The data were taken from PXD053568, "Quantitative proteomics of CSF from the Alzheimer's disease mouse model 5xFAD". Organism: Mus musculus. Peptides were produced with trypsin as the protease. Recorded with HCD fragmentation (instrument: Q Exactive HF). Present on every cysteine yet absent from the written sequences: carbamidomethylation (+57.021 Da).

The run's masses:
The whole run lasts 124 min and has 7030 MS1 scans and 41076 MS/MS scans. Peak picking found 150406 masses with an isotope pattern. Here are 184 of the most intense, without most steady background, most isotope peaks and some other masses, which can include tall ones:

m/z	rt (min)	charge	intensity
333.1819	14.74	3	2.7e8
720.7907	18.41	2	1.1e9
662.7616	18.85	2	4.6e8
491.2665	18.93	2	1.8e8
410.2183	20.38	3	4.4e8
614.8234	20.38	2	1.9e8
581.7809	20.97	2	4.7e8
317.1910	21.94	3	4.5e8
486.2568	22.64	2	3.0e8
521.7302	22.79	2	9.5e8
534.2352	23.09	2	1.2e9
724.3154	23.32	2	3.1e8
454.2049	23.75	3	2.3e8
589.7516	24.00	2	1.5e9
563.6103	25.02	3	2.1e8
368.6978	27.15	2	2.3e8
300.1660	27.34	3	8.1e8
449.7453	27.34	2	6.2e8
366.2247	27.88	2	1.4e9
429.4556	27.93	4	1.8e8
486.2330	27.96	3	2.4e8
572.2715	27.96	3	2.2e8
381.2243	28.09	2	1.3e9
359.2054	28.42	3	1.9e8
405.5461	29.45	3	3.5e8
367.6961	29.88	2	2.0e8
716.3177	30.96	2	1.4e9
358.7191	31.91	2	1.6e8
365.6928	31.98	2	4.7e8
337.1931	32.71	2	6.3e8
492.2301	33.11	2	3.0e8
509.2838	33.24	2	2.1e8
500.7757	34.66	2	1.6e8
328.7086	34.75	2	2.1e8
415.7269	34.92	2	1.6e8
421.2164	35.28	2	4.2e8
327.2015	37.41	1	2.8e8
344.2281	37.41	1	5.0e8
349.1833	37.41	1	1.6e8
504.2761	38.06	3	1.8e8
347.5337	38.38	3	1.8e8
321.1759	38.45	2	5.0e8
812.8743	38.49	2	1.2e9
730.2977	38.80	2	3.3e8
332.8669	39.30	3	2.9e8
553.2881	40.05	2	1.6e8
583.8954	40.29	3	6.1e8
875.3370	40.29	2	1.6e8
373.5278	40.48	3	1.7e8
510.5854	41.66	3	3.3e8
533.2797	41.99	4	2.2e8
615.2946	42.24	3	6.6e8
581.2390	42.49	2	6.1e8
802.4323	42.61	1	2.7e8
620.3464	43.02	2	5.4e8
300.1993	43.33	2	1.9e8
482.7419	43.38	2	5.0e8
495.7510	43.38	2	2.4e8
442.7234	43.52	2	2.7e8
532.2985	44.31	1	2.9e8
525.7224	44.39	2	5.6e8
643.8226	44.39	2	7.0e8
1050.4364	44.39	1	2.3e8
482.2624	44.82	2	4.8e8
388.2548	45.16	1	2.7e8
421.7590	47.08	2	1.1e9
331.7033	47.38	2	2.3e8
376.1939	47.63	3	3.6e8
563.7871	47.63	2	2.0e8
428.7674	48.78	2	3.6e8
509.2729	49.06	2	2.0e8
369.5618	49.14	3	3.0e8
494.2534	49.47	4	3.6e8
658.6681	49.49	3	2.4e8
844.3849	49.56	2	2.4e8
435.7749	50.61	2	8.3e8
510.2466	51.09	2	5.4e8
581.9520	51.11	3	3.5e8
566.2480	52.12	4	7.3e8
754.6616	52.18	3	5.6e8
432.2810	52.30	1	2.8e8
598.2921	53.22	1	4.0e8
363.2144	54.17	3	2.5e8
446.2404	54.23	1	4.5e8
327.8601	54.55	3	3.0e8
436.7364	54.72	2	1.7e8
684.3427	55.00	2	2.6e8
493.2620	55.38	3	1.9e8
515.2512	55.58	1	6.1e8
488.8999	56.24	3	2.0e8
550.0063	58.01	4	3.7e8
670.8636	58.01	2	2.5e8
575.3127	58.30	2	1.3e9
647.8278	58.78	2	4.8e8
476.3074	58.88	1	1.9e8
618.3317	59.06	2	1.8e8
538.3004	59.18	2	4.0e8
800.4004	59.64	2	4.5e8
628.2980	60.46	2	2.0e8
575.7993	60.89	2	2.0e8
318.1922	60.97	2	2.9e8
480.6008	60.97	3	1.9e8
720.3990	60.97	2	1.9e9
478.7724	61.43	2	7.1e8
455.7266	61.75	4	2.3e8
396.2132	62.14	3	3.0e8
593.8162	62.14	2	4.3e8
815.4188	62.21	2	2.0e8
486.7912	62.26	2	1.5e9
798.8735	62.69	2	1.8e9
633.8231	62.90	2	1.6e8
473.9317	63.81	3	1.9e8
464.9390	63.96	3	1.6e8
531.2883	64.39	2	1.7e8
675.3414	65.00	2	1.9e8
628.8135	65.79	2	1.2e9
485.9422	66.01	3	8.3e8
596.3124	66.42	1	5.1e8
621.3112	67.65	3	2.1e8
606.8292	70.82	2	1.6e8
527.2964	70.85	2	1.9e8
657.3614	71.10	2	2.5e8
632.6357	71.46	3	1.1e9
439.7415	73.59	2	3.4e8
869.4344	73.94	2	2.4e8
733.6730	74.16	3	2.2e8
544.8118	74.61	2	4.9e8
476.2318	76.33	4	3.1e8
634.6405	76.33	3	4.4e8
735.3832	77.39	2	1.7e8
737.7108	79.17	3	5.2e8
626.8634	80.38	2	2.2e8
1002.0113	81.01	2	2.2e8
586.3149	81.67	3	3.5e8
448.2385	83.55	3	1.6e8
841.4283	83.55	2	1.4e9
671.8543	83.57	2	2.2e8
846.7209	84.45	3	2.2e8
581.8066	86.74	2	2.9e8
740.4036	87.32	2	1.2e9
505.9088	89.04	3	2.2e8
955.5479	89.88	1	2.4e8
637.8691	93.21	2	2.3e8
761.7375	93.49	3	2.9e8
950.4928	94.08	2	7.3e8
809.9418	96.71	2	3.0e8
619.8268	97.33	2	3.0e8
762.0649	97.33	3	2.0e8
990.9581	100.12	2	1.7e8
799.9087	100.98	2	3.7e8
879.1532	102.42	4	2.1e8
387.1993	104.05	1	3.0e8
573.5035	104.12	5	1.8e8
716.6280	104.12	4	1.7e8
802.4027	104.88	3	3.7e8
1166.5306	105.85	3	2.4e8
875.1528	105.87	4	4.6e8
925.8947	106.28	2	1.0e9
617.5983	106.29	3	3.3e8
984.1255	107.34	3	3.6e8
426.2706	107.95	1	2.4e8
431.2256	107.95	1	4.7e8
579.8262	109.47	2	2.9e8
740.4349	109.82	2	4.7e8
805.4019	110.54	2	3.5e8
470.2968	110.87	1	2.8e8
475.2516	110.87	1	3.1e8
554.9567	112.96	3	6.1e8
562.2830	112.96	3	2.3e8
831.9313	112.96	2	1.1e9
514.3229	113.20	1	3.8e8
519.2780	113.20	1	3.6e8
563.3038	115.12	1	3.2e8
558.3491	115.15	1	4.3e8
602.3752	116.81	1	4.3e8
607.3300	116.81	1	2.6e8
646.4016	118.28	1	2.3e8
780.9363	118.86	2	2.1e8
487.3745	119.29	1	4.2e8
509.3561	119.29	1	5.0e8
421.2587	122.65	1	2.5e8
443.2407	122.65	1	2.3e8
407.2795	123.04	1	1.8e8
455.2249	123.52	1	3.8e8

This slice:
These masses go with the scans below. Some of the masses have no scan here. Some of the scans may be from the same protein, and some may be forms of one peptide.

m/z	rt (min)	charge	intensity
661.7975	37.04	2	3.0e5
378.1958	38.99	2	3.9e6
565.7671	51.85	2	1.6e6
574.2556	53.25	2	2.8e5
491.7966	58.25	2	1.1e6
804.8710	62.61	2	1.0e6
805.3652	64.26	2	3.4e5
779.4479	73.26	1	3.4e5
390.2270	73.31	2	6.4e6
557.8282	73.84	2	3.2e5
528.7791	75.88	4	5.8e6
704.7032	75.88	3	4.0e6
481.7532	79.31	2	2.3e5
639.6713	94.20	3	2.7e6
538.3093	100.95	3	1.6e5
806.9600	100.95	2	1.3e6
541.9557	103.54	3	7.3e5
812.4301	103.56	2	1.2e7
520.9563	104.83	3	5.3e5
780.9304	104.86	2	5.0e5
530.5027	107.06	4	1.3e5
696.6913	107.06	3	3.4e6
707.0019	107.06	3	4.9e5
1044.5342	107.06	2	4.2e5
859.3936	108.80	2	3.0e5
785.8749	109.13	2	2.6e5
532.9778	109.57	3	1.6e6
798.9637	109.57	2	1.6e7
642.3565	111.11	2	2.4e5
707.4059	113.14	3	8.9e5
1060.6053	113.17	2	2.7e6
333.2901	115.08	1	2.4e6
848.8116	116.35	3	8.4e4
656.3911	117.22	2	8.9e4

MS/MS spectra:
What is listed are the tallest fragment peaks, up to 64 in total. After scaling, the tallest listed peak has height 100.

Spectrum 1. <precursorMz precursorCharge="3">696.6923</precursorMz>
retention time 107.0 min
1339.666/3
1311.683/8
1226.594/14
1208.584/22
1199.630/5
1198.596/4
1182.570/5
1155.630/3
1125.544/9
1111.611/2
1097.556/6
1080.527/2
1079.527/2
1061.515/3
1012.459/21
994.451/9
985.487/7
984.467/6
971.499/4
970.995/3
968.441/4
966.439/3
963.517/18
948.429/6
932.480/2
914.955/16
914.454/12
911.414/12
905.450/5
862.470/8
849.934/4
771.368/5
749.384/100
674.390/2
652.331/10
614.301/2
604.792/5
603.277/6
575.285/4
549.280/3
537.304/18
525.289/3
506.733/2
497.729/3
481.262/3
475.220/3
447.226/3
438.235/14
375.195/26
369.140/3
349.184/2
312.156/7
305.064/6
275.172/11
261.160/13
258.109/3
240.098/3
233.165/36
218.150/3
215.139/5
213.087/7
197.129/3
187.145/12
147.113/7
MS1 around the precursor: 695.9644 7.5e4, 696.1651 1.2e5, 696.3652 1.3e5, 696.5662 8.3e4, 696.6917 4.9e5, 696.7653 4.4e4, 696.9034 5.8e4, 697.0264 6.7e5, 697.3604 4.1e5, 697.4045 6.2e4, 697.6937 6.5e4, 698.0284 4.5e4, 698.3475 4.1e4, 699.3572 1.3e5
Peaks accounted for: 147.113 [y1] | 187.145 [TI-CO internal] | 197.129 [TI-H2O internal] | 213.087 [PD internal] | 215.139 [TI internal] | 218.150 [y2] | 233.165 [a2] | 240.098 [EQ-H2O internal] | 258.109 [EQ internal] | 261.160 [b2] | 275.172 [y3] | 312.156 [PDV internal] | 375.195 [y7²⁺] | 438.235 [y4] | 475.220 [PDVY internal] | 537.304 [y5] | 603.277 [PDVYGA internal] | 652.331 [y6] | 749.384 [y7] | 849.934 [y15²⁺] | 862.470 [y8] | 905.450 [y16-H2O²⁺] | 911.414 [b7] | 914.454 [y16²⁺] | 914.955 [y16²⁺+i] | 963.517 [y9] | 970.995 [y17²⁺] | 971.499 [y17²⁺+i] | 984.467 [a8] | 994.451 [b8-H2O] | 1012.459 [b8] | 1097.556 [a9] | 1125.544 [b9] | 1198.596 [a10] | 1208.584 [b10-H2O] | 1226.594 [b10] | 1311.683 [a11] | 1339.666 [b11]
First choice: FLEQELETITIPDVYGAK with a sodium ion in place of a proton (+21.982 Da) (unlocalised) [highly likely]
Source protein: Phospholipid transfer protein (Pltp, P55065)

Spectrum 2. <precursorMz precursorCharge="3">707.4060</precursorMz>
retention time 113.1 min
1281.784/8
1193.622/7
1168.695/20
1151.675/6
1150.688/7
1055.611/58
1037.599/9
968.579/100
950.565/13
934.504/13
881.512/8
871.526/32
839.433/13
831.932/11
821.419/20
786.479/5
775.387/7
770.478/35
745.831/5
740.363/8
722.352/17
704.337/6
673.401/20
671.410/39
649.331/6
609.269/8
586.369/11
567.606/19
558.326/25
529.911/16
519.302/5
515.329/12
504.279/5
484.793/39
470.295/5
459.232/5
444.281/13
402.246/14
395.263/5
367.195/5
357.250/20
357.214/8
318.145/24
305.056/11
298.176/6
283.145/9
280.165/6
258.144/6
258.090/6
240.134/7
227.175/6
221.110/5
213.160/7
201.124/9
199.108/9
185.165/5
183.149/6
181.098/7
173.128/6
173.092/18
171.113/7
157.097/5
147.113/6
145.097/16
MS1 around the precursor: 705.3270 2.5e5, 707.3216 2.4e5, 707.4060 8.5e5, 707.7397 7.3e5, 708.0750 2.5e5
Peaks accounted for: 145.097 [a2] | 147.113 [y1] | 171.113 [PT-CO internal] | 173.092 [b2] | 173.128 [SI-CO internal] | 181.098 [PT-H2O internal] | 185.165 [IV-CO internal] | 199.108 [PT internal] | 201.124 [SI internal] | 213.160 [IV internal] | 227.175 [LL internal] | 240.134 [GSI-H2O internal] | 258.144 [GSI internal] | 280.165 [LSP-H2O internal] | 298.176 [LSP internal] | 318.145 [b3-H2O] | 357.214 [GSIV internal] | 357.250 [y3] | 444.281 [y4] | 484.793 [y9²⁺] | 519.302 [y10-H2O²⁺] | 558.326 [y5] | 609.269 [b6-H2O] | 671.410 [y6] | 722.352 [b7-H2O] | 740.363 [b7] | 770.478 [y7] | 821.419 [b8-H2O] | 839.433 [b8] | 871.526 [y8] | 934.504 [b9-H2O] | 950.565 [y9-H2O] | 968.579 [y9] | 1037.599 [y10-H2O] | 1055.611 [y10] | 1150.688 [y11-H2O] | 1151.675 [y11-NH3] | 1168.695 [y11] | 1281.784 [y12]
First choice: ATYFGSIVLLSPTVINSPLK [almost certain]
Source protein: Phospholipid transfer protein (Pltp, P55065)

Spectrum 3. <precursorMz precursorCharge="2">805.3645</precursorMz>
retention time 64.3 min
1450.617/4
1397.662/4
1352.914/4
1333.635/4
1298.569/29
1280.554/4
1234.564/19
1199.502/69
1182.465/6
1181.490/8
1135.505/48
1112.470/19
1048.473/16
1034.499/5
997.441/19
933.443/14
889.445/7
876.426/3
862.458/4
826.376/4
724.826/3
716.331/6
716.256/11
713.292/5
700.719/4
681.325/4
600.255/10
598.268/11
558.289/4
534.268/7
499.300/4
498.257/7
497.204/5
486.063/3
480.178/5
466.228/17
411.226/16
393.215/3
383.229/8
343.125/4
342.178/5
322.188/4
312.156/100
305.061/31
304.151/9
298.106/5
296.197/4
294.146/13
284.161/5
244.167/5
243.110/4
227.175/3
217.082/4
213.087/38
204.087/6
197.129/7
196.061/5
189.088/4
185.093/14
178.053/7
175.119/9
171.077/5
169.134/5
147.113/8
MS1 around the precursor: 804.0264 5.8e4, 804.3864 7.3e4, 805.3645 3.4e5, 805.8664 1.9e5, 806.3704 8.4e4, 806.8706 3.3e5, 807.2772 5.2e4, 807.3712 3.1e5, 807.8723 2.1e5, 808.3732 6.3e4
Peaks accounted for: 169.134 [PV-CO internal] | 175.119 [y1] | 185.093 [a2] | 197.129 [PV internal] | 213.087 [b2] | 284.161 [a3] | 294.146 [b3-H2O] | 296.197 [PVV internal] | 312.156 [b3] | 322.188 [y2] | 383.229 [a4] | 393.215 [b4-H2O] | 411.226 [b4] | 498.257 [b5] | 534.268 [y4-CH4SO] | 598.268 [y4] | 600.255 [y10²⁺] | 713.292 [y5] | 826.376 [y6] | 876.426 [y7-CH4SO] | 933.443 [y8-CH4SO] | 997.441 [y8] | 1048.473 [y9-CH4SO] | 1112.470 [y9] | 1135.505 [y10-CH4SO] | 1181.490 [y10-H2O] | 1182.465 [y10-NH3] | 1199.502 [y10] | 1280.554 [y11-H2O] | 1298.569 [y11] | 1333.635 [y12-CH4SO]
First choice: DPVVSN[+0.9840]GNLDM[+15.9949]EFR [almost certain]
Source protein: Phospholipid transfer protein (Pltp, P55065)

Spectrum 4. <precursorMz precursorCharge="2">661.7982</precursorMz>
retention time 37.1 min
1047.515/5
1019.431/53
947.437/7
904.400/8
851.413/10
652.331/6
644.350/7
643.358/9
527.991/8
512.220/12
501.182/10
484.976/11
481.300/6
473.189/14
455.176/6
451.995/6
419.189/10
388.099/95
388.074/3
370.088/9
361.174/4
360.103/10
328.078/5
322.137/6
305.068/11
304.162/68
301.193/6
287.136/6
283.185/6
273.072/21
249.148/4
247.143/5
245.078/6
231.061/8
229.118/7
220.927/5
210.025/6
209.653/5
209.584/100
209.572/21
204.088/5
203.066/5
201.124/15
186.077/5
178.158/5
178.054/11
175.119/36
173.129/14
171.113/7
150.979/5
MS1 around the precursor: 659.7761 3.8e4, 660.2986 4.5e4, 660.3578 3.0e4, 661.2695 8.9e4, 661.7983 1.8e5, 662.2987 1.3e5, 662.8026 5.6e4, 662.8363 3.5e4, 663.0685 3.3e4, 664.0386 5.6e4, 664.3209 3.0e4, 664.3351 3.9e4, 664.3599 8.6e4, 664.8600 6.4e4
Peaks accounted for: 171.113 [b2] | 175.119 [y1] | 287.136 [y2-NH3] | 304.162 [y2] | 322.137 [b3] | 360.103 [EDD internal] | 419.189 [b4] | 473.189 [LEDD internal] | 904.400 [b8] | 1019.431 [b9]
First choice: AVEPQLEDDER with a sodium ion in place of a proton (+21.982 Da) (unlocalised) [highly likely]
Source protein: Phospholipid transfer protein (Pltp, P55065)

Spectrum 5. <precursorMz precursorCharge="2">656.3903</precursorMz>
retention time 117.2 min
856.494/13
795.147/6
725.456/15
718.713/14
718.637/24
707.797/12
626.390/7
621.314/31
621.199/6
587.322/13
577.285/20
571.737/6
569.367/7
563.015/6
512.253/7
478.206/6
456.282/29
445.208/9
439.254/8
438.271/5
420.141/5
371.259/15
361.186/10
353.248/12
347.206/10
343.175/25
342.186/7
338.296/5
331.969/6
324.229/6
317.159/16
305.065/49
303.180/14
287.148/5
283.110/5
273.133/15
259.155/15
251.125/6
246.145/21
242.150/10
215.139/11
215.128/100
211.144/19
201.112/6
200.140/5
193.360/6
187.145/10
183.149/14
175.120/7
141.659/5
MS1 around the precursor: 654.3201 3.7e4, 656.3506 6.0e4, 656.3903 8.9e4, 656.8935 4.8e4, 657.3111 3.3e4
Peaks accounted for: 187.145 [a2] | 215.139 [b2] | 246.145 [y2] | 324.229 [PLL internal] | 342.186 [MPL internal] | 438.271 [b4-H2O] | 439.254 [b4-NH3] | 456.282 [b4] | 569.367 [b5] | 587.322 [y5] | 626.390 [b6] | 725.456 [b7] | 856.494 [b8]
First choice: TLLQIGVMPLLN [almost certain]
Source protein: Phospholipid transfer protein (Pltp, P55065)

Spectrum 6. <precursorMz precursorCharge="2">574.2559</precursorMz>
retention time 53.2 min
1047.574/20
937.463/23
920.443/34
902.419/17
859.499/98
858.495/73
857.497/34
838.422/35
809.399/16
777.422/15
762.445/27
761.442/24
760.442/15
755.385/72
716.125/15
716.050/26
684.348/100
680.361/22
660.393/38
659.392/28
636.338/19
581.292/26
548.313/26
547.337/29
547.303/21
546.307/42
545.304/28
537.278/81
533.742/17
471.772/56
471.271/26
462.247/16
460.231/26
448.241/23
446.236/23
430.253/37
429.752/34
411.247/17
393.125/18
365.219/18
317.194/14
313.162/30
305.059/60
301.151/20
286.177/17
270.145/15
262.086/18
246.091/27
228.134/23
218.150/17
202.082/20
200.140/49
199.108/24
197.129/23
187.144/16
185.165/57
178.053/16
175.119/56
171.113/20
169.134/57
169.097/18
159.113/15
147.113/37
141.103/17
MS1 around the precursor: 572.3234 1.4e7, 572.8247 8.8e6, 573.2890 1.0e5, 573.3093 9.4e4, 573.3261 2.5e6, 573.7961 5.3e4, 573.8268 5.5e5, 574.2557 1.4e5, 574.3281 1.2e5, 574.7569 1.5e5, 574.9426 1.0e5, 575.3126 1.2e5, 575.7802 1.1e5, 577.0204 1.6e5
Peaks accounted for: 175.119 [y1] | 246.091 [b2] | 393.125 [b3] | 462.247 [y4-H2O] | 537.278 [y5] | 684.348 [y6] | 755.385 [y7] | 838.422 [y8-CH4SO] | 902.419 [y8]
First choice: MNM[+15.9949]AFGGTFR [highly likely]
Source protein: Phospholipid transfer protein (Pltp, P55065)

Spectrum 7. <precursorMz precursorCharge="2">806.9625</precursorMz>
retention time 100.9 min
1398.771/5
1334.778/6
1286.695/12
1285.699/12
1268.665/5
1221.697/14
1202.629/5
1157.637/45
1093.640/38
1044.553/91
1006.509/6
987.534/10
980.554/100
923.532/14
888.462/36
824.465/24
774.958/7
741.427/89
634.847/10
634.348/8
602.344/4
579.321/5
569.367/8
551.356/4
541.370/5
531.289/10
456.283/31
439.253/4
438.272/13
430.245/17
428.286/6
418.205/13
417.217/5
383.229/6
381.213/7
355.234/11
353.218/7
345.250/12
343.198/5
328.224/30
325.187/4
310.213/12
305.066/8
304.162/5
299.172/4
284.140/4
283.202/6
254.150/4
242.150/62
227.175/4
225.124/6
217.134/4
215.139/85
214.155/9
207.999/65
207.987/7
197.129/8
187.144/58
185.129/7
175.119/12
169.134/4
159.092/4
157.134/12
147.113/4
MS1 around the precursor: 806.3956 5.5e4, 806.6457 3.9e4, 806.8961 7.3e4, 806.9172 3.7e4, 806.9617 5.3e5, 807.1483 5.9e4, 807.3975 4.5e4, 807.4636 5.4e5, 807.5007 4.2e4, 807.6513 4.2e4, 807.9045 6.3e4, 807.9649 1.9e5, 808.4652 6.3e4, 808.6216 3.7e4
Against scan 5, the neutral mass is about 301.14 Da heavier. The peaks in common include scan 5's b2, b4 and b5. Shifted by that mass: that scan's y5 to 888.462 (y7 here).
Peaks accounted for: 175.119 [y1] | 187.144 [a2] | 197.129 [b2-H2O] | 214.155 [LQ-CO internal] | 215.139 [b2] | 227.175 [LL internal] | 242.150 [LQ internal] | 299.172 [QIG internal] | 304.162 [y2] | 310.213 [b3-H2O] | 328.224 [b3] | 355.234 [LLQ internal] | 417.217 [IGVM[+15.9949] internal] | 418.205 [y3] | 428.286 [a4] | 438.272 [b4-H2O] | 439.253 [b4-NH3] | 456.283 [b4] | 531.289 [y4] | 541.370 [a5] | 551.356 [b5-H2O] | 569.367 [b5] | 579.321 [y10²⁺] | 634.348 [y11-H2O²⁺] | 634.847 [y11-H2O²⁺+i] | 741.427 [y6] | 774.958 [precursor-CH4SO²⁺] | 824.465 [y7-CH4SO] | 888.462 [y7] | 923.532 [y8-CH4SO] | 980.554 [y9-CH4SO] | 987.534 [y8] | 1044.553 [y9] | 1093.640 [y10-CH4SO] | 1157.637 [y10] | 1221.697 [y11-CH4SO] | 1268.665 [y11-NH3] | 1285.699 [y11] | 1286.695 [y11+i] | 1334.778 [y12-CH4SO] | 1398.771 [y12]
First choice: TLLQIGVM[+15.9949]PLLNER [almost certain]
Source protein: Phospholipid transfer protein (Pltp, P55065)

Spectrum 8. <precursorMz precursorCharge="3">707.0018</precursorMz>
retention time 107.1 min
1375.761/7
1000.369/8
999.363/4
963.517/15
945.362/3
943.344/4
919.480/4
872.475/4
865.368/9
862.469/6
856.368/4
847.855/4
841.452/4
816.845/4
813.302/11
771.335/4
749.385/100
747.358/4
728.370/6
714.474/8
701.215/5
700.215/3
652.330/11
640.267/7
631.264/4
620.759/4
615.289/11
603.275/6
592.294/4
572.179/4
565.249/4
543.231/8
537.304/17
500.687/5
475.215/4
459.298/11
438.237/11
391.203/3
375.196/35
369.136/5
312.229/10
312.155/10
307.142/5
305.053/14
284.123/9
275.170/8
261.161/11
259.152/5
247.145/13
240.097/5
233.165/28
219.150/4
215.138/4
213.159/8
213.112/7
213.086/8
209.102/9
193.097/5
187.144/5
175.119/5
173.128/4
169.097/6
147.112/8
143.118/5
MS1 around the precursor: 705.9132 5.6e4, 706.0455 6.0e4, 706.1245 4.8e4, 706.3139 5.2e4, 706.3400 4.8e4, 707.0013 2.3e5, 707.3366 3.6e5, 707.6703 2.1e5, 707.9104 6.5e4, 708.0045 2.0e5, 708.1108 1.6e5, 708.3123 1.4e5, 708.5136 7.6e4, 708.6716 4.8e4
Relative to scan 1, this peptide measures about 30.93 Da heavier. The peaks in common include that scan's y3, y4, y5, y6, y7, y7²⁺, y8 and y9.
Peaks accounted for: 147.112 [y1] | 187.144 [TI-CO internal] | 213.086 [PD internal] | 215.138 [TI internal] | 233.165 [a2] | 261.161 [b2] | 275.170 [y3] | 312.155 [PDV internal] | 375.196 [y7²⁺] | 438.237 [y4] | 537.304 [y5] | 603.275 [PDVYGA internal] | 652.330 [y6] | 700.215 [b5] | 749.385 [y7] | 813.302 [b6] | 862.469 [y8] | 963.517 [y9]
First choice: FLEQELETITIPDVYGAK + an iron(III) ion in place of three protons (+52.911 Da) (site open) [highly likely]
Source protein: Phospholipid transfer protein (Pltp, P55065)

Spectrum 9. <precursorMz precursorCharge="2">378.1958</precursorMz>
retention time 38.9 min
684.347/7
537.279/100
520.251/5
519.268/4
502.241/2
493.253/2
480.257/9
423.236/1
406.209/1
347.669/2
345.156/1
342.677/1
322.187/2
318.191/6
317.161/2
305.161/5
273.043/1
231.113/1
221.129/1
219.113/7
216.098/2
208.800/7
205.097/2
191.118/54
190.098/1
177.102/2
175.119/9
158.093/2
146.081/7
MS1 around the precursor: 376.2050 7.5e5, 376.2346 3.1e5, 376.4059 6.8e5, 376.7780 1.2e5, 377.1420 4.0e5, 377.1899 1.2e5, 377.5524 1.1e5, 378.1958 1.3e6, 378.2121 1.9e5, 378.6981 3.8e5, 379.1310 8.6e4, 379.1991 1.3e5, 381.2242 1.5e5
Relative to scan 6, this peptide measures about 392.12 Da lighter. Shared peaks include that scan's y1, y5 and y6.
Peaks accounted for: 158.093 [y1-NH3] | 175.119 [y1] | 177.102 [FG-CO internal] | 191.118 [a2] | 205.097 [FG internal] | 216.098 [GGT internal] | 219.113 [b2] | 305.161 [y2-NH3] | 322.187 [y2] | 342.677 [y6²⁺] | 406.209 [y3-NH3] | 423.236 [y3] | 480.257 [y4] | 519.268 [y5-H2O] | 520.251 [y5-NH3] | 537.279 [y5] | 684.347 [y6]
First choice: AFGGTFR [almost certain]
Source protein: Phospholipid transfer protein (Pltp, P55065)

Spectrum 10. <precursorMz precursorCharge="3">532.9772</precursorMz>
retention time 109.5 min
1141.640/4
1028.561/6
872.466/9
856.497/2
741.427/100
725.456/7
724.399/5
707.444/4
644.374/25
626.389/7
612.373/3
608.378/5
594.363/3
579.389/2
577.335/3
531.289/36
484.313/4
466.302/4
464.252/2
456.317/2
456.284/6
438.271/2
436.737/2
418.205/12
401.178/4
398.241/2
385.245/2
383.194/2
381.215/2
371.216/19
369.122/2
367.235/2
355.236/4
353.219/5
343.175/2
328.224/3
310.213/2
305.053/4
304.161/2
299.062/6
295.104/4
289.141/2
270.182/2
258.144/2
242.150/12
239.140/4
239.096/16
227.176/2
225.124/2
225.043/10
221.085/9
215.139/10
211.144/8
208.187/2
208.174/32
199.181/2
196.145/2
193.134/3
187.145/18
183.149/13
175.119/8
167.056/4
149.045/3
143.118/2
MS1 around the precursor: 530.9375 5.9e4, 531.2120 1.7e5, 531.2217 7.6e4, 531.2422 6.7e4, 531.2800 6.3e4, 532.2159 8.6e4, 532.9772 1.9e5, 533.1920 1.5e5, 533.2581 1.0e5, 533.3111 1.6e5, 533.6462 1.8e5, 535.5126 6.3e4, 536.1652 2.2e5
Compared with scan 7, this peptide measures about 16.00 Da lighter. Shared peaks include that scan's b2, b3, b4, y1, y2, y3, y4 and y6. Moved by the same mass: scan 7's y7 to 872.466, y9 to 1028.561, y10 to 1141.640.
Peaks accounted for: 175.119 [y1] | 183.149 [PL-CO internal] | 187.145 [a2] | 199.181 [LL-CO internal] | 211.144 [PL internal] | 215.139 [b2] | 227.176 [LL internal] | 242.150 [LQ internal] | 270.182 [IGV internal] | 304.161 [y2] | 310.213 [b3-H2O] | 328.224 [b3] | 355.236 [LLQ internal] | 371.216 [y6²⁺] | 398.241 [QIGV internal] | 401.178 [y3-NH3] | 418.205 [y3] | 436.737 [y7²⁺] | 438.271 [b4-H2O] | 456.284 [b4] | 531.289 [y4] | 608.378 [b6-H2O] | 626.389 [b6] | 644.374 [y5] | 707.444 [b7-H2O] | 724.399 [y6-NH3] | 725.456 [b7] | 741.427 [y6] | 856.497 [b8] | 872.466 [y7] | 1028.561 [y9] | 1141.640 [y10]
First choice: TLLQIGVMPLLNER [almost certain]
Source protein: Phospholipid transfer protein (Pltp, P55065)

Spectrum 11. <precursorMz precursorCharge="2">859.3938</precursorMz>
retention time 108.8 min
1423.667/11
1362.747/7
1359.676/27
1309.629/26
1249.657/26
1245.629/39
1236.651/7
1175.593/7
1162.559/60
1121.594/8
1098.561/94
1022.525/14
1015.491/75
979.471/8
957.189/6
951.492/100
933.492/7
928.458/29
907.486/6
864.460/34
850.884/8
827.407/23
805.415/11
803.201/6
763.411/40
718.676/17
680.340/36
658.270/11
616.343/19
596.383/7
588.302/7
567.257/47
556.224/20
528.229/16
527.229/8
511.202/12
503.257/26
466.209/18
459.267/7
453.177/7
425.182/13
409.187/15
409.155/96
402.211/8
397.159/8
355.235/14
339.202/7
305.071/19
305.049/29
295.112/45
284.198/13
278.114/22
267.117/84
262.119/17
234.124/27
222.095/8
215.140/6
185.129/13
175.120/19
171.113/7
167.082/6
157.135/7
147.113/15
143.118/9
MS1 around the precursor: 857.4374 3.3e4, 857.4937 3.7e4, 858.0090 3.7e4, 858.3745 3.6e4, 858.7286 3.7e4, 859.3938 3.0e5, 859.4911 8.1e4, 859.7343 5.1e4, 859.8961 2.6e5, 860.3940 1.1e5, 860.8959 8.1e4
Peaks accounted for: 175.120 [y1] | 215.140 [IT internal] | 234.124 [NF-CO internal] | 262.119 [NF internal] | 267.117 [a2] | 278.114 [YN internal] | 295.112 [b2] | 402.211 [y4-CH4SO] | 409.155 [b3] | 409.187 [NFF internal] | 425.182 [YNF internal] | 466.209 [y4] | 503.257 [y5-CH4SO] | 528.229 [a4] | 556.224 [b4] | 567.257 [y5] | 616.343 [y6-CH4SO] | 680.340 [y6] | 763.411 [y7-CH4SO] | 827.407 [y7] | 850.884 [precursor-NH3²⁺] | 864.460 [y8-CH4SO] | 928.458 [y8] | 951.492 [y9-CH4SO] | 1015.491 [y9] | 1098.561 [y10-CH4SO] | 1162.559 [y10] | 1245.629 [y11-CH4SO] | 1309.629 [y11] | 1359.676 [y12-CH4SO] | 1423.667 [y12]
First choice: MYNFFSTFITSGM[+15.9949]R [almost certain]
Source protein: Phospholipid transfer protein (Pltp, P55065)

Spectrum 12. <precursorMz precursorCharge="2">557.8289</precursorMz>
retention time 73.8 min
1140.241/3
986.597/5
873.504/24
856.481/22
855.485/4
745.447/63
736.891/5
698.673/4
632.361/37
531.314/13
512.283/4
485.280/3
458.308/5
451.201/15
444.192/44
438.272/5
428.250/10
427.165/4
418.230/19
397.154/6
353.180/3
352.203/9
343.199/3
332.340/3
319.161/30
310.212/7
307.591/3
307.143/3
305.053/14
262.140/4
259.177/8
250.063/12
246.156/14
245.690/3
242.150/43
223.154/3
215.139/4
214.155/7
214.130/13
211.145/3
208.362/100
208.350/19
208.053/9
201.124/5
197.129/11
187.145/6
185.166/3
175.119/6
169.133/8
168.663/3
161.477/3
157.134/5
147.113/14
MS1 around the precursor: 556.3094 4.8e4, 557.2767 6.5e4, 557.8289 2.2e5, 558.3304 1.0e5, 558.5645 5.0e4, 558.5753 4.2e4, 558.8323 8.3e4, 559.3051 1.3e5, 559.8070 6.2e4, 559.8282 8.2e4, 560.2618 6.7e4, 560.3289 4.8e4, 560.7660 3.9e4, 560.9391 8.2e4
Peaks accounted for: 147.113 [y1] | 187.145 [LT-CO internal] | 197.129 [LT-H2O internal] | 214.155 [a3] | 215.139 [LT internal] | 242.150 [b3] | 262.140 [y2] | 319.161 [y3] | 343.199 [QLT internal] | 353.180 [b4-NH3] | 418.230 [y4] | 428.250 [y8-H2O²⁺] | 485.280 [y9-NH3²⁺] | 531.314 [y5] | 632.361 [y6] | 745.447 [y7] | 856.481 [y8-NH3] | 873.504 [y8] | 986.597 [y9]
First choice: GALQLTLVGDK [almost certain]
Source protein: Phospholipid transfer protein (Pltp, P55065)

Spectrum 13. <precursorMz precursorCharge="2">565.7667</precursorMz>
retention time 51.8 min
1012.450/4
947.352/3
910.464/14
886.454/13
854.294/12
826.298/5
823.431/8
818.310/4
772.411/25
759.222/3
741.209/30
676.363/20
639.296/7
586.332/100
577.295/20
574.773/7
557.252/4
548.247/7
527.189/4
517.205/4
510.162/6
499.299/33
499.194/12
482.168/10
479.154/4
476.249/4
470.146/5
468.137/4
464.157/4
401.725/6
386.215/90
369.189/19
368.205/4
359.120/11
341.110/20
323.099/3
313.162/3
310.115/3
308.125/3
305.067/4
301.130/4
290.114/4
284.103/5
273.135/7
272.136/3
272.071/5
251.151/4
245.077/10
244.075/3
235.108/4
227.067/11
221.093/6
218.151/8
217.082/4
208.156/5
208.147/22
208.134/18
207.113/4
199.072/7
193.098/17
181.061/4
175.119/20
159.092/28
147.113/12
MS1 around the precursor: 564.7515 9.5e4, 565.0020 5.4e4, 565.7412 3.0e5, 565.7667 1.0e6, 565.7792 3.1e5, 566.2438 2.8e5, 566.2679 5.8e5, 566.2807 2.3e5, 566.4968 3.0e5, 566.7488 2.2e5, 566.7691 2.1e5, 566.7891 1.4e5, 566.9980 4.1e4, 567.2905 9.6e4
Peaks accounted for: 159.092 [immonium W] | 175.119 [y1] | 217.082 [a2] | 227.067 [b2-H2O] | 245.077 [b2] | 272.136 [y2-NH3] | 273.135 [NW-CO internal] | 301.130 [NW internal] | 341.110 [b3-H2O] | 359.120 [b3] | 368.205 [y3-H2O] | 369.189 [y3-NH3] | 386.215 [y3] | 499.299 [y4] | 527.189 [b4-H2O] | 557.252 [precursor-NH3²⁺] | 586.332 [y5] | 772.411 [y6] | 886.454 [y7]
First choice: EDNWSLPNR [almost certain]
Source protein: Phospholipid transfer protein (Pltp, P55065)

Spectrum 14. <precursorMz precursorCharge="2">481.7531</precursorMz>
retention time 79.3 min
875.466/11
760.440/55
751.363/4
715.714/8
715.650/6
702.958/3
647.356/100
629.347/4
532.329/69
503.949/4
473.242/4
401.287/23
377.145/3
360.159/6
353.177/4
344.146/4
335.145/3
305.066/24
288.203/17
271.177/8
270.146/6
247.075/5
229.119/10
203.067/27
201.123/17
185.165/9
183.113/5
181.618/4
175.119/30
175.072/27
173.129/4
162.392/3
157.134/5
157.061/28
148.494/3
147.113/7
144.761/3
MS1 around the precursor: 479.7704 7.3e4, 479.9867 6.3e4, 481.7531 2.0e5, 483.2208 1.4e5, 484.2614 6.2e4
Peaks accounted for: 175.072 [a2] | 175.119 [y1] | 201.123 [DL-CO internal] | 203.067 [b2] | 229.119 [DL internal] | 247.075 [DM internal] | 271.177 [y2-NH3] | 288.203 [y2] | 344.146 [DLD internal] | 360.159 [LDM internal] | 401.287 [y3] | 473.242 [precursor-NH3²⁺] | 532.329 [y4] | 629.347 [y5-H2O] | 647.356 [y5] | 760.440 [y6] | 875.466 [y7]
First choice: SDLDMLLR [almost certain]
Source protein: Phospholipid transfer protein (Pltp, P55065)

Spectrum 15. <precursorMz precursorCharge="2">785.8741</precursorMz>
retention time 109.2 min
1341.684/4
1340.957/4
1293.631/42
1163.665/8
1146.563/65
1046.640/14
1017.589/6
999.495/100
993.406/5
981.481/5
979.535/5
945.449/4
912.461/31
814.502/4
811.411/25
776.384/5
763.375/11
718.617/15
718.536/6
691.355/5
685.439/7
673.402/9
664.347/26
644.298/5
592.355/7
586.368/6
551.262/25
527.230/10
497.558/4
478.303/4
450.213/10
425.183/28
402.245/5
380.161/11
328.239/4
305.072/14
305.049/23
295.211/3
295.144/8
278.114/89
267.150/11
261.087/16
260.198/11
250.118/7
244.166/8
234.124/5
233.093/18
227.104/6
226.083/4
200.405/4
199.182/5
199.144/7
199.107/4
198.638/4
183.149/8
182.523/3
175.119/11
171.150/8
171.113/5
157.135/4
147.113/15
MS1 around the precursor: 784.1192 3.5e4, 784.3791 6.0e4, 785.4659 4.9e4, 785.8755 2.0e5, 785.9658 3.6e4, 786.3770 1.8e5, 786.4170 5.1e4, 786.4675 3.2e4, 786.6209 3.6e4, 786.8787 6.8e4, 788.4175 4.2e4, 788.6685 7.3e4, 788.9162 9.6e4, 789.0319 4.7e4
Peaks accounted for: 175.119 [y1] | 250.118 [a2] | 261.087 [b2-NH3] | 267.150 [FF-CO internal] | 278.114 [b2] | 295.144 [FF internal] | 425.183 [b3] | 450.213 [y4] | 551.262 [y5] | 664.347 [y6] | 811.411 [y7] | 912.461 [y8] | 981.481 [y9-H2O] | 999.495 [y9] | 1146.563 [y10] | 1293.631 [y11]
First choice: YNFFSTFITSGMR [almost certain]
Source protein: Phospholipid transfer protein (Pltp, P55065)

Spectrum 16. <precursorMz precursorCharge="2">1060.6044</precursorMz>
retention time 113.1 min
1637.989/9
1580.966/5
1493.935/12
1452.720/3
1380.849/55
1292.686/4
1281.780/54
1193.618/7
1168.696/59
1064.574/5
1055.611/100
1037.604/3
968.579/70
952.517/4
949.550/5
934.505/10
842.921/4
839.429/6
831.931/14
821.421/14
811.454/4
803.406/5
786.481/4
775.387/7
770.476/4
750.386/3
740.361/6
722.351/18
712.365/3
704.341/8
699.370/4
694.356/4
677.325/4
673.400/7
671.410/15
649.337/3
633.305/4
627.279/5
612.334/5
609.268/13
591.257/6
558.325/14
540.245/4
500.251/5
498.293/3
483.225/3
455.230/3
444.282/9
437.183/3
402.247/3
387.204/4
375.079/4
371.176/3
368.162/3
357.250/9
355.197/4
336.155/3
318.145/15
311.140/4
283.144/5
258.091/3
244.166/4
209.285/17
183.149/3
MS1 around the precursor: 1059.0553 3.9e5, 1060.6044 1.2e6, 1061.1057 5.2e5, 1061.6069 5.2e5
The same neutral mass as scan 2, in a different charge state and at about the same time. Recurring here: that scan's y4, y5, y6, y7, y9, y10, y11 and y12.
Peaks accounted for: 283.144 [YF-CO internal] | 311.140 [YF internal] | 318.145 [b3-H2O] | 336.155 [b3] | 357.250 [y3] | 368.162 [YFG internal] | 444.282 [y4] | 455.230 [a4] | 483.225 [b4] | 540.245 [b5] | 558.325 [y5] | 609.268 [b6-H2O] | 612.334 [PTVINS internal] | 627.279 [b6] | 671.410 [y6] | 712.365 [a7] | 722.351 [b7-H2O] | 740.361 [b7] | 770.476 [y7] | 821.421 [b8-H2O] | 839.429 [b8] | 934.505 [b9-H2O] | 952.517 [b9] | 968.579 [y9] | 1037.604 [y10-H2O] | 1055.611 [y10] | 1168.696 [y11] | 1281.780 [y12] | 1380.849 [y13] | 1493.935 [y14] | 1580.966 [y15] | 1637.989 [y16]
First choice: ATYFGSIVLLSPTVINSPLK [almost certain]
Source protein: Phospholipid transfer protein (Pltp, P55065)

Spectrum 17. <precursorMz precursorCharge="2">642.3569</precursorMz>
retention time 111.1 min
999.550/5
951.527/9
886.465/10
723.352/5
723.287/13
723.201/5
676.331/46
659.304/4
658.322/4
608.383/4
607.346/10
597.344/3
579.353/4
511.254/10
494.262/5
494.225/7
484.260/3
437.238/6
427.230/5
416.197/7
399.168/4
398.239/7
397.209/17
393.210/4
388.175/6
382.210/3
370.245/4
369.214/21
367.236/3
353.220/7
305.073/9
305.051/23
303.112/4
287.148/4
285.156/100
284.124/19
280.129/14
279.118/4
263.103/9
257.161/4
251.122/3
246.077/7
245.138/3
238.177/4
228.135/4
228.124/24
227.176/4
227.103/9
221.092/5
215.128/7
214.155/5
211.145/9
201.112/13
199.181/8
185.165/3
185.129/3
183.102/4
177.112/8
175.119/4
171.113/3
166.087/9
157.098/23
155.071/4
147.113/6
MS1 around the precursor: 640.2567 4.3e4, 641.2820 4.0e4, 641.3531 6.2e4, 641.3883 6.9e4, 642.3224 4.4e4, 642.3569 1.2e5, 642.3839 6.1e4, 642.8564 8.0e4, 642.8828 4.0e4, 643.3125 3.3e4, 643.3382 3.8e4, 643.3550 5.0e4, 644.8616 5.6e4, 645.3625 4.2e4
Peaks accounted for: 157.098 [b2] | 166.087 [y1] | 171.113 [GI internal] | 211.145 [IP internal] | 227.103 [PE internal] | 228.135 [VQ internal] | 257.161 [a3] | 263.103 [y2-NH3] | 280.129 [y2] | 284.124 [PEG internal] | 285.156 [b3] | 370.245 [a4] | 393.210 [y3] | 397.209 [LPEG internal] | 398.239 [b4] | 437.238 [PLPE internal] | 494.262 [PLPEG internal] | 511.254 [PEGIN internal] | 607.346 [PLPEGI internal] | 608.383 [b6] | 658.322 [y6-H2O] | 659.304 [y6-NH3] | 676.331 [y6] | 886.465 [y8] | 999.550 [y9]
First choice: GVQIPLPEGINF [almost certain]
Source protein: Phospholipid transfer protein (Pltp, P55065)

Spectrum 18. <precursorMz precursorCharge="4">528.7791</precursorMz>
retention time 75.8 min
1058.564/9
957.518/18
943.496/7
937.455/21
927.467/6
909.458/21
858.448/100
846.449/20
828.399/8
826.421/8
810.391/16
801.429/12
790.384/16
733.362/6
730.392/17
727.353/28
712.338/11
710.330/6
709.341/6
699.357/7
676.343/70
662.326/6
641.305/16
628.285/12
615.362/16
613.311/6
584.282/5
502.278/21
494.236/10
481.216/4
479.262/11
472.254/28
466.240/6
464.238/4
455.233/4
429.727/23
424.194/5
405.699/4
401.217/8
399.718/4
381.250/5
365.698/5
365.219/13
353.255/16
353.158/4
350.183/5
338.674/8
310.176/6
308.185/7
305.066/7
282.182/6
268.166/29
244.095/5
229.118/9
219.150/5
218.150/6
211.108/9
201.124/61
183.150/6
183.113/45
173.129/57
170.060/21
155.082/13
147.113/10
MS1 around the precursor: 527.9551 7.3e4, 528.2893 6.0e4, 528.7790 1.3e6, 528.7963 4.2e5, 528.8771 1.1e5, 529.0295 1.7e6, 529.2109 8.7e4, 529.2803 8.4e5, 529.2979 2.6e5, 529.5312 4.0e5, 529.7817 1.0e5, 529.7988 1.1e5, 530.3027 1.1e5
Peaks accounted for: 147.113 [y1] | 183.113 [y3²⁺] | 201.124 [a2] | 211.108 [b2-H2O] | 218.150 [y2] | 229.118 [b2] | 244.095 [GAD internal] | 308.185 [y5²⁺] | 310.176 [b3-H2O] | 353.158 [TNH internal] | 365.219 [y3] | 365.698 [y6²⁺] | 401.217 [y7²⁺] | 424.194 [TNHA internal] | 429.727 [y8²⁺] | 479.262 [y9²⁺] | 502.278 [y4] | 615.362 [y5] | 662.326 [b6-H2O] | 730.392 [y6] | 733.362 [b7-H2O] | 790.384 [b8-H2O] | 801.429 [y7] | 858.448 [y8] | 937.455 [b9-H2O] | 957.518 [y9] | 1058.564 [y10]
First choice: EVVTNHAGFVTVGADLHFAK [almost certain]
Source protein: Phospholipid transfer protein (Pltp, P55065)

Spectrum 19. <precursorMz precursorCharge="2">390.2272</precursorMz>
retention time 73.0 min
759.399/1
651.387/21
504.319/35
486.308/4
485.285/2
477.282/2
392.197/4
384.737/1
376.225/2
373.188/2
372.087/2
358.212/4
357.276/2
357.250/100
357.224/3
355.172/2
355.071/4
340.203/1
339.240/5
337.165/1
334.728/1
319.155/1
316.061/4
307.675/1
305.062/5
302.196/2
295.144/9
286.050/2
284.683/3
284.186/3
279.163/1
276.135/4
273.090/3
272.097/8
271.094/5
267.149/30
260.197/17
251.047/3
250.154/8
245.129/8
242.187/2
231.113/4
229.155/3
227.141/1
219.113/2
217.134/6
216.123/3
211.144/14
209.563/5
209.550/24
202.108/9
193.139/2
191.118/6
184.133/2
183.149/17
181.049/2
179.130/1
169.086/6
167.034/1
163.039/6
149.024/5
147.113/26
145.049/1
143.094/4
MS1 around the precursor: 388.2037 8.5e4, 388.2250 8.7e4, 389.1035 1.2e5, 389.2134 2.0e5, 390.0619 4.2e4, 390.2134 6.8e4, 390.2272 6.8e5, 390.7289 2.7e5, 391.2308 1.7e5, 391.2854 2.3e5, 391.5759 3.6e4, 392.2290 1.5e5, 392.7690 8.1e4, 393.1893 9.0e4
Peaks accounted for: 147.113 [y1] | 183.149 [PL-CO internal] | 191.118 [AF-CO internal] | 211.144 [PL internal] | 217.134 [FP-CO internal] | 219.113 [AF internal] | 242.187 [y2-H2O] | 245.129 [FP internal] | 260.197 [y2] | 267.149 [FF-CO internal] | 276.135 [b3] | 295.144 [FF internal] | 339.240 [y3-H2O] | 357.250 [y3] | 358.212 [FPL internal] | 392.197 [FFP internal] | 486.308 [y4-H2O] | 504.319 [y4] | 651.387 [y5]
First choice: GAFFPLK [almost certain]
Source protein: Phospholipid transfer protein (Pltp, P55065)

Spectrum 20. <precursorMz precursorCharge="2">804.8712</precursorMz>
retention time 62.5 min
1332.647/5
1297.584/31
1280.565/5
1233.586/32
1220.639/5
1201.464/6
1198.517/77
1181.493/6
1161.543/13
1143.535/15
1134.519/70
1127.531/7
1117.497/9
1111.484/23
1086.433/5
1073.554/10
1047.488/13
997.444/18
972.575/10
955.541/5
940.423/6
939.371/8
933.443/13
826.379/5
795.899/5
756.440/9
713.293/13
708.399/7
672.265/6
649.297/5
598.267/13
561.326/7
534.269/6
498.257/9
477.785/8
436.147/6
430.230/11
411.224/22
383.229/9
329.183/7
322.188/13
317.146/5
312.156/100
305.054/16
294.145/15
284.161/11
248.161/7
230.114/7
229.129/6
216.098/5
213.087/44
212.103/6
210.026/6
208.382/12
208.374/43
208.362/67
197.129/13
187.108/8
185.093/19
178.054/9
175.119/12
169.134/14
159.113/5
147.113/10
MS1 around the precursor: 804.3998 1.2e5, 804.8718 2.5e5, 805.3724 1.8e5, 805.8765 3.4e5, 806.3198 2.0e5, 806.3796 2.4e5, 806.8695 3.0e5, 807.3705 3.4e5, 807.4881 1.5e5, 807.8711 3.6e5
Relative to scan 3, the neutral mass is about 0.99 Da lighter. Recurring here: that scan's b4, b5, y1, y2, y4, y5, y6 and y8. Moved by the same mass: scan 3's y9 to 1111.484, y10 to 1198.517, y11 to 1297.584.
Peaks accounted for: 159.113 [VS-CO internal] | 169.134 [PV-CO internal] | 175.119 [y1] | 185.093 [a2] | 187.108 [VS internal] | 197.129 [PV internal] | 213.087 [b2] | 284.161 [a3] | 294.145 [b3-H2O] | 312.156 [b3] | 322.188 [y2] | 383.229 [a4] | 411.224 [b4] | 498.257 [b5] | 534.269 [y4-CH4SO] | 598.267 [y4] | 649.297 [y11²⁺] | 713.293 [y5] | 826.379 [y6] | 933.443 [y8-CH4SO] | 940.423 [y7] | 997.444 [y8] | 1047.488 [y9-CH4SO] | 1111.484 [y9] | 1134.519 [y10-CH4SO] | 1181.493 [y10-NH3] | 1198.517 [y10] | 1233.586 [y11-CH4SO] | 1280.565 [y11-NH3] | 1297.584 [y11] | 1332.647 [y12-CH4SO]
First choice: DPVVSNGNLDM[+15.9949]EFR [almost certain]
Source protein: Phospholipid transfer protein (Pltp, P55065)

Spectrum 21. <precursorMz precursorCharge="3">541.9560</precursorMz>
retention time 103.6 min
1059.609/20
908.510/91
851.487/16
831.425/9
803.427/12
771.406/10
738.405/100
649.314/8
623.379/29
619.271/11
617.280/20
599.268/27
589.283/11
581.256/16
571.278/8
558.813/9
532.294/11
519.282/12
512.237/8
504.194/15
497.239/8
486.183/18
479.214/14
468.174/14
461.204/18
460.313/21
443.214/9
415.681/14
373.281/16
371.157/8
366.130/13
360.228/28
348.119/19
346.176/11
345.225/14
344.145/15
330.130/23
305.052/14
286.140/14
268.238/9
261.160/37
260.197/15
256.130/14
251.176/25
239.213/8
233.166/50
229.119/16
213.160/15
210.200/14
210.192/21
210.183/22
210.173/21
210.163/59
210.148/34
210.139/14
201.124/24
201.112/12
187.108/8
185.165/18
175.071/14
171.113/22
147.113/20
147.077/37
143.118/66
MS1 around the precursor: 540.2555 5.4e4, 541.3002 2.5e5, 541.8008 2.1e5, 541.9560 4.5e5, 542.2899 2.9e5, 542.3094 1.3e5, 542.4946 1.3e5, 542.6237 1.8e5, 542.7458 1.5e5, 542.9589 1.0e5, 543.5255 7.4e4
Peaks accounted for: 147.077 [a2] | 147.113 [y1] | 175.071 [b2] | 256.130 [b3-H2O] | 260.197 [y2] | 286.140 [GID internal] | 330.130 [VDD internal] | 344.145 [DDL internal] | 348.119 [DYS-H2O internal] | 366.130 [DYS internal] | 371.157 [b4-H2O] | 373.281 [y3] | 443.214 [VDDL internal] | 460.313 [y4] | 479.214 [IDYS internal] | 486.183 [b5-H2O] | 504.194 [b5] | 589.283 [a6] | 599.268 [b6-H2O] | 617.280 [b6] | 623.379 [y5] | 738.405 [y6] | 851.487 [y7] | 908.510 [y8]
First choice: SSVDDLVGIDYSLLK [almost certain]
Source protein: Phospholipid transfer protein (Pltp, P55065)

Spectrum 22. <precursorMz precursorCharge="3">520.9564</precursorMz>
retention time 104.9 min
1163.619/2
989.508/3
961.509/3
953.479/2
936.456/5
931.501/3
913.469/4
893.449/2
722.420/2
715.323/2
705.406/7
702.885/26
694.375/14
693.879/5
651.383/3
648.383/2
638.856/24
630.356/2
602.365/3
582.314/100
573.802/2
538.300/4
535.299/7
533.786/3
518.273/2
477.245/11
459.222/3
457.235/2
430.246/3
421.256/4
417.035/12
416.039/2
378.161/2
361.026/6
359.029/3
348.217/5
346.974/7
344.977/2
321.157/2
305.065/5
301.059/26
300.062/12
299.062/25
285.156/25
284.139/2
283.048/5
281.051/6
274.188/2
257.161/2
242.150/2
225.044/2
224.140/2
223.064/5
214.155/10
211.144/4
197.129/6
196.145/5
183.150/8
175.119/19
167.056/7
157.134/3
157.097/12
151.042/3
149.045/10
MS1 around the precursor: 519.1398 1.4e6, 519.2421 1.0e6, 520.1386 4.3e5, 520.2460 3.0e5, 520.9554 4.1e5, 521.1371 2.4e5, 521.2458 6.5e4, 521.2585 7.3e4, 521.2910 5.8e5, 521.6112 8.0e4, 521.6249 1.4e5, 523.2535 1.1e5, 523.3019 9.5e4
Against scan 17, this peptide measures about 277.15 Da heavier. Shared peaks include scan 17's b2 and b3. Moved by the same mass: scan 17's y6 to 953.479 (y8 here), y8 to 1163.619 (y10 here).
Peaks accounted for: 157.097 [b2] | 175.119 [y1] | 183.150 [IP-CO internal] | 211.144 [IP internal] | 214.155 [QI-CO internal] | 242.150 [QI internal] | 257.161 [a3] | 274.188 [y2] | 285.156 [b3] | 421.256 [y3] | 459.222 [PLPE[+21.9819] internal] | 477.245 [y8²⁺] | 518.273 [y4-NH3] | 533.786 [y9²⁺] | 535.299 [y4] | 573.802 [y10-NH3²⁺] | 582.314 [y10²⁺] | 638.856 [y11²⁺] | 648.383 [y5] | 693.879 [y12-H2O²⁺] | 694.375 [y12-NH3²⁺] | 702.885 [y12²⁺] | 705.406 [y6] | 913.469 [b9] | 936.456 [y8-NH3] | 953.479 [y8] | 1163.619 [y10]
First choice: GVQIPLPEGINFVR plus a sodium ion in place of a proton (+21.982 Da), site not determined [highly likely]
Source protein: Phospholipid transfer protein (Pltp, P55065)

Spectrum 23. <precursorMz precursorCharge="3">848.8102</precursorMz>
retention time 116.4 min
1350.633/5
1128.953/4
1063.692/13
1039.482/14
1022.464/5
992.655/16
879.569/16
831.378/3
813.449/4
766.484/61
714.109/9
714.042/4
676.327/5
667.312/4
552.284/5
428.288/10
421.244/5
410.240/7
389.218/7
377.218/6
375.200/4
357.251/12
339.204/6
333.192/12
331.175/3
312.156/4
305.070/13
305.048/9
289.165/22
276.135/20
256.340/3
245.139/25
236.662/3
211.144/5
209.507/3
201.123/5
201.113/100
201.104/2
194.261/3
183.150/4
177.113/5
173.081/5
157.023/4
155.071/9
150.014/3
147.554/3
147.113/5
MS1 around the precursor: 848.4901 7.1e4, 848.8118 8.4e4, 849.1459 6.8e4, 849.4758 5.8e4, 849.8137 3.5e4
Peaks accounted for: 147.113 [y1] | 276.135 [b2] | 339.204 [PLQ internal] | 357.251 [y3] | 389.218 [b3] | 410.240 [PLQA internal] | 428.288 [y4] | 552.284 [b4] | 766.484 [y7] | 879.569 [y8] | 992.655 [y9] | 1022.464 [b9-NH3] | 1039.482 [b9] | 1063.692 [y10] | 1350.633 [b12-H2O]
First choice: FQIYSNQSALESLALIPLQAPLK [almost certain]
Source protein: Phospholipid transfer protein (Pltp, P55065)

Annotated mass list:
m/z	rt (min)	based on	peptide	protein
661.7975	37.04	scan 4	AVEPQLEDDER with a sodium ion in place of a proton (+21.982 Da); the site is not settled	Pltp
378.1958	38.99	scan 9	AFGGTFR	Pltp
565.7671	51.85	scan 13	EDNWSLPNR	Pltp
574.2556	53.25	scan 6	MNM[+15.9949]AFGGTFR	Pltp
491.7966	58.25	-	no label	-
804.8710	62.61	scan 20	DPVVSNGNLDM[+15.9949]EFR	Pltp
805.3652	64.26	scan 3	DPVVSN[+0.9840]GNLDM[+15.9949]EFR	Pltp
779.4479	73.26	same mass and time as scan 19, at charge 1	GAFFPLK	Pltp
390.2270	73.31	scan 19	GAFFPLK	Pltp
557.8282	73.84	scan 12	GALQLTLVGDK	Pltp
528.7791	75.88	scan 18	EVVTNHAGFVTVGADLHFAK	Pltp
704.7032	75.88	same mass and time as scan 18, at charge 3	EVVTNHAGFVTVGADLHFAK	Pltp
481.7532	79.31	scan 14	SDLDMLLR	Pltp
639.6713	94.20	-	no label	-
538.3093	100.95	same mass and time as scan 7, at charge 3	TLLQIGVM[+15.9949]PLLNER	Pltp
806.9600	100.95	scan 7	TLLQIGVM[+15.9949]PLLNER	Pltp
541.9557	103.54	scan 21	SSVDDLVGIDYSLLK	Pltp
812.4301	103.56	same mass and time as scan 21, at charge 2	SSVDDLVGIDYSLLK	Pltp
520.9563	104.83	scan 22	GVQIPLPEGINFVR with a sodium ion in place of a proton (+21.982 Da); the site is not settled	Pltp
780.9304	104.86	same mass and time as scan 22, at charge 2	GVQIPLPEGINFVR plus a sodium ion in place of a proton (+21.982 Da), site not determined	Pltp
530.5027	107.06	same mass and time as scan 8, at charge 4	FLEQELETITIPDVYGAK with an iron(III) ion in place of three protons (+52.911 Da) (unlocalised)	Pltp
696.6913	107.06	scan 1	FLEQELETITIPDVYGAK and a sodium ion in place of a proton (+21.982 Da), position not fixed by the fragments	Pltp
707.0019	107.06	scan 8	FLEQELETITIPDVYGAK with an iron(III) ion in place of three protons (+52.911 Da); the site is not settled	Pltp
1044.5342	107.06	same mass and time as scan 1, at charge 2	FLEQELETITIPDVYGAK and a sodium ion in place of a proton (+21.982 Da), position not fixed by the fragments	Pltp
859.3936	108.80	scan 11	MYNFFSTFITSGM[+15.9949]R	Pltp
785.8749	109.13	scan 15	YNFFSTFITSGMR	Pltp
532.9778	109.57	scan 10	TLLQIGVMPLLNER	Pltp
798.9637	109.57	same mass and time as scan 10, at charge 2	TLLQIGVMPLLNER	Pltp
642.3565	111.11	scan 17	GVQIPLPEGINF	Pltp
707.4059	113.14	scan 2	ATYFGSIVLLSPTVINSPLK	Pltp
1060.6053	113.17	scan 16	ATYFGSIVLLSPTVINSPLK	Pltp
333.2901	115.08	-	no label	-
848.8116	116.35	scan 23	FQIYSNQSALESLALIPLQAPLK	Pltp
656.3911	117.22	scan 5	TLLQIGVMPLLN	Pltp

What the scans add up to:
- Scans 1, 2, 3, 4, 5, 6, 7, 8, 9, 10, 11, 12, 13, 14, 15, 16, 17, 18, 19, 20, 21, 22 and 23: 19 peptides of Phospholipid transfer protein (Pltp, P55065). These scans cover residues 41-58, 153-162, 164-177, 207-262, 284-294, 297-324, 393-429 and 433-466 of its 493 residues.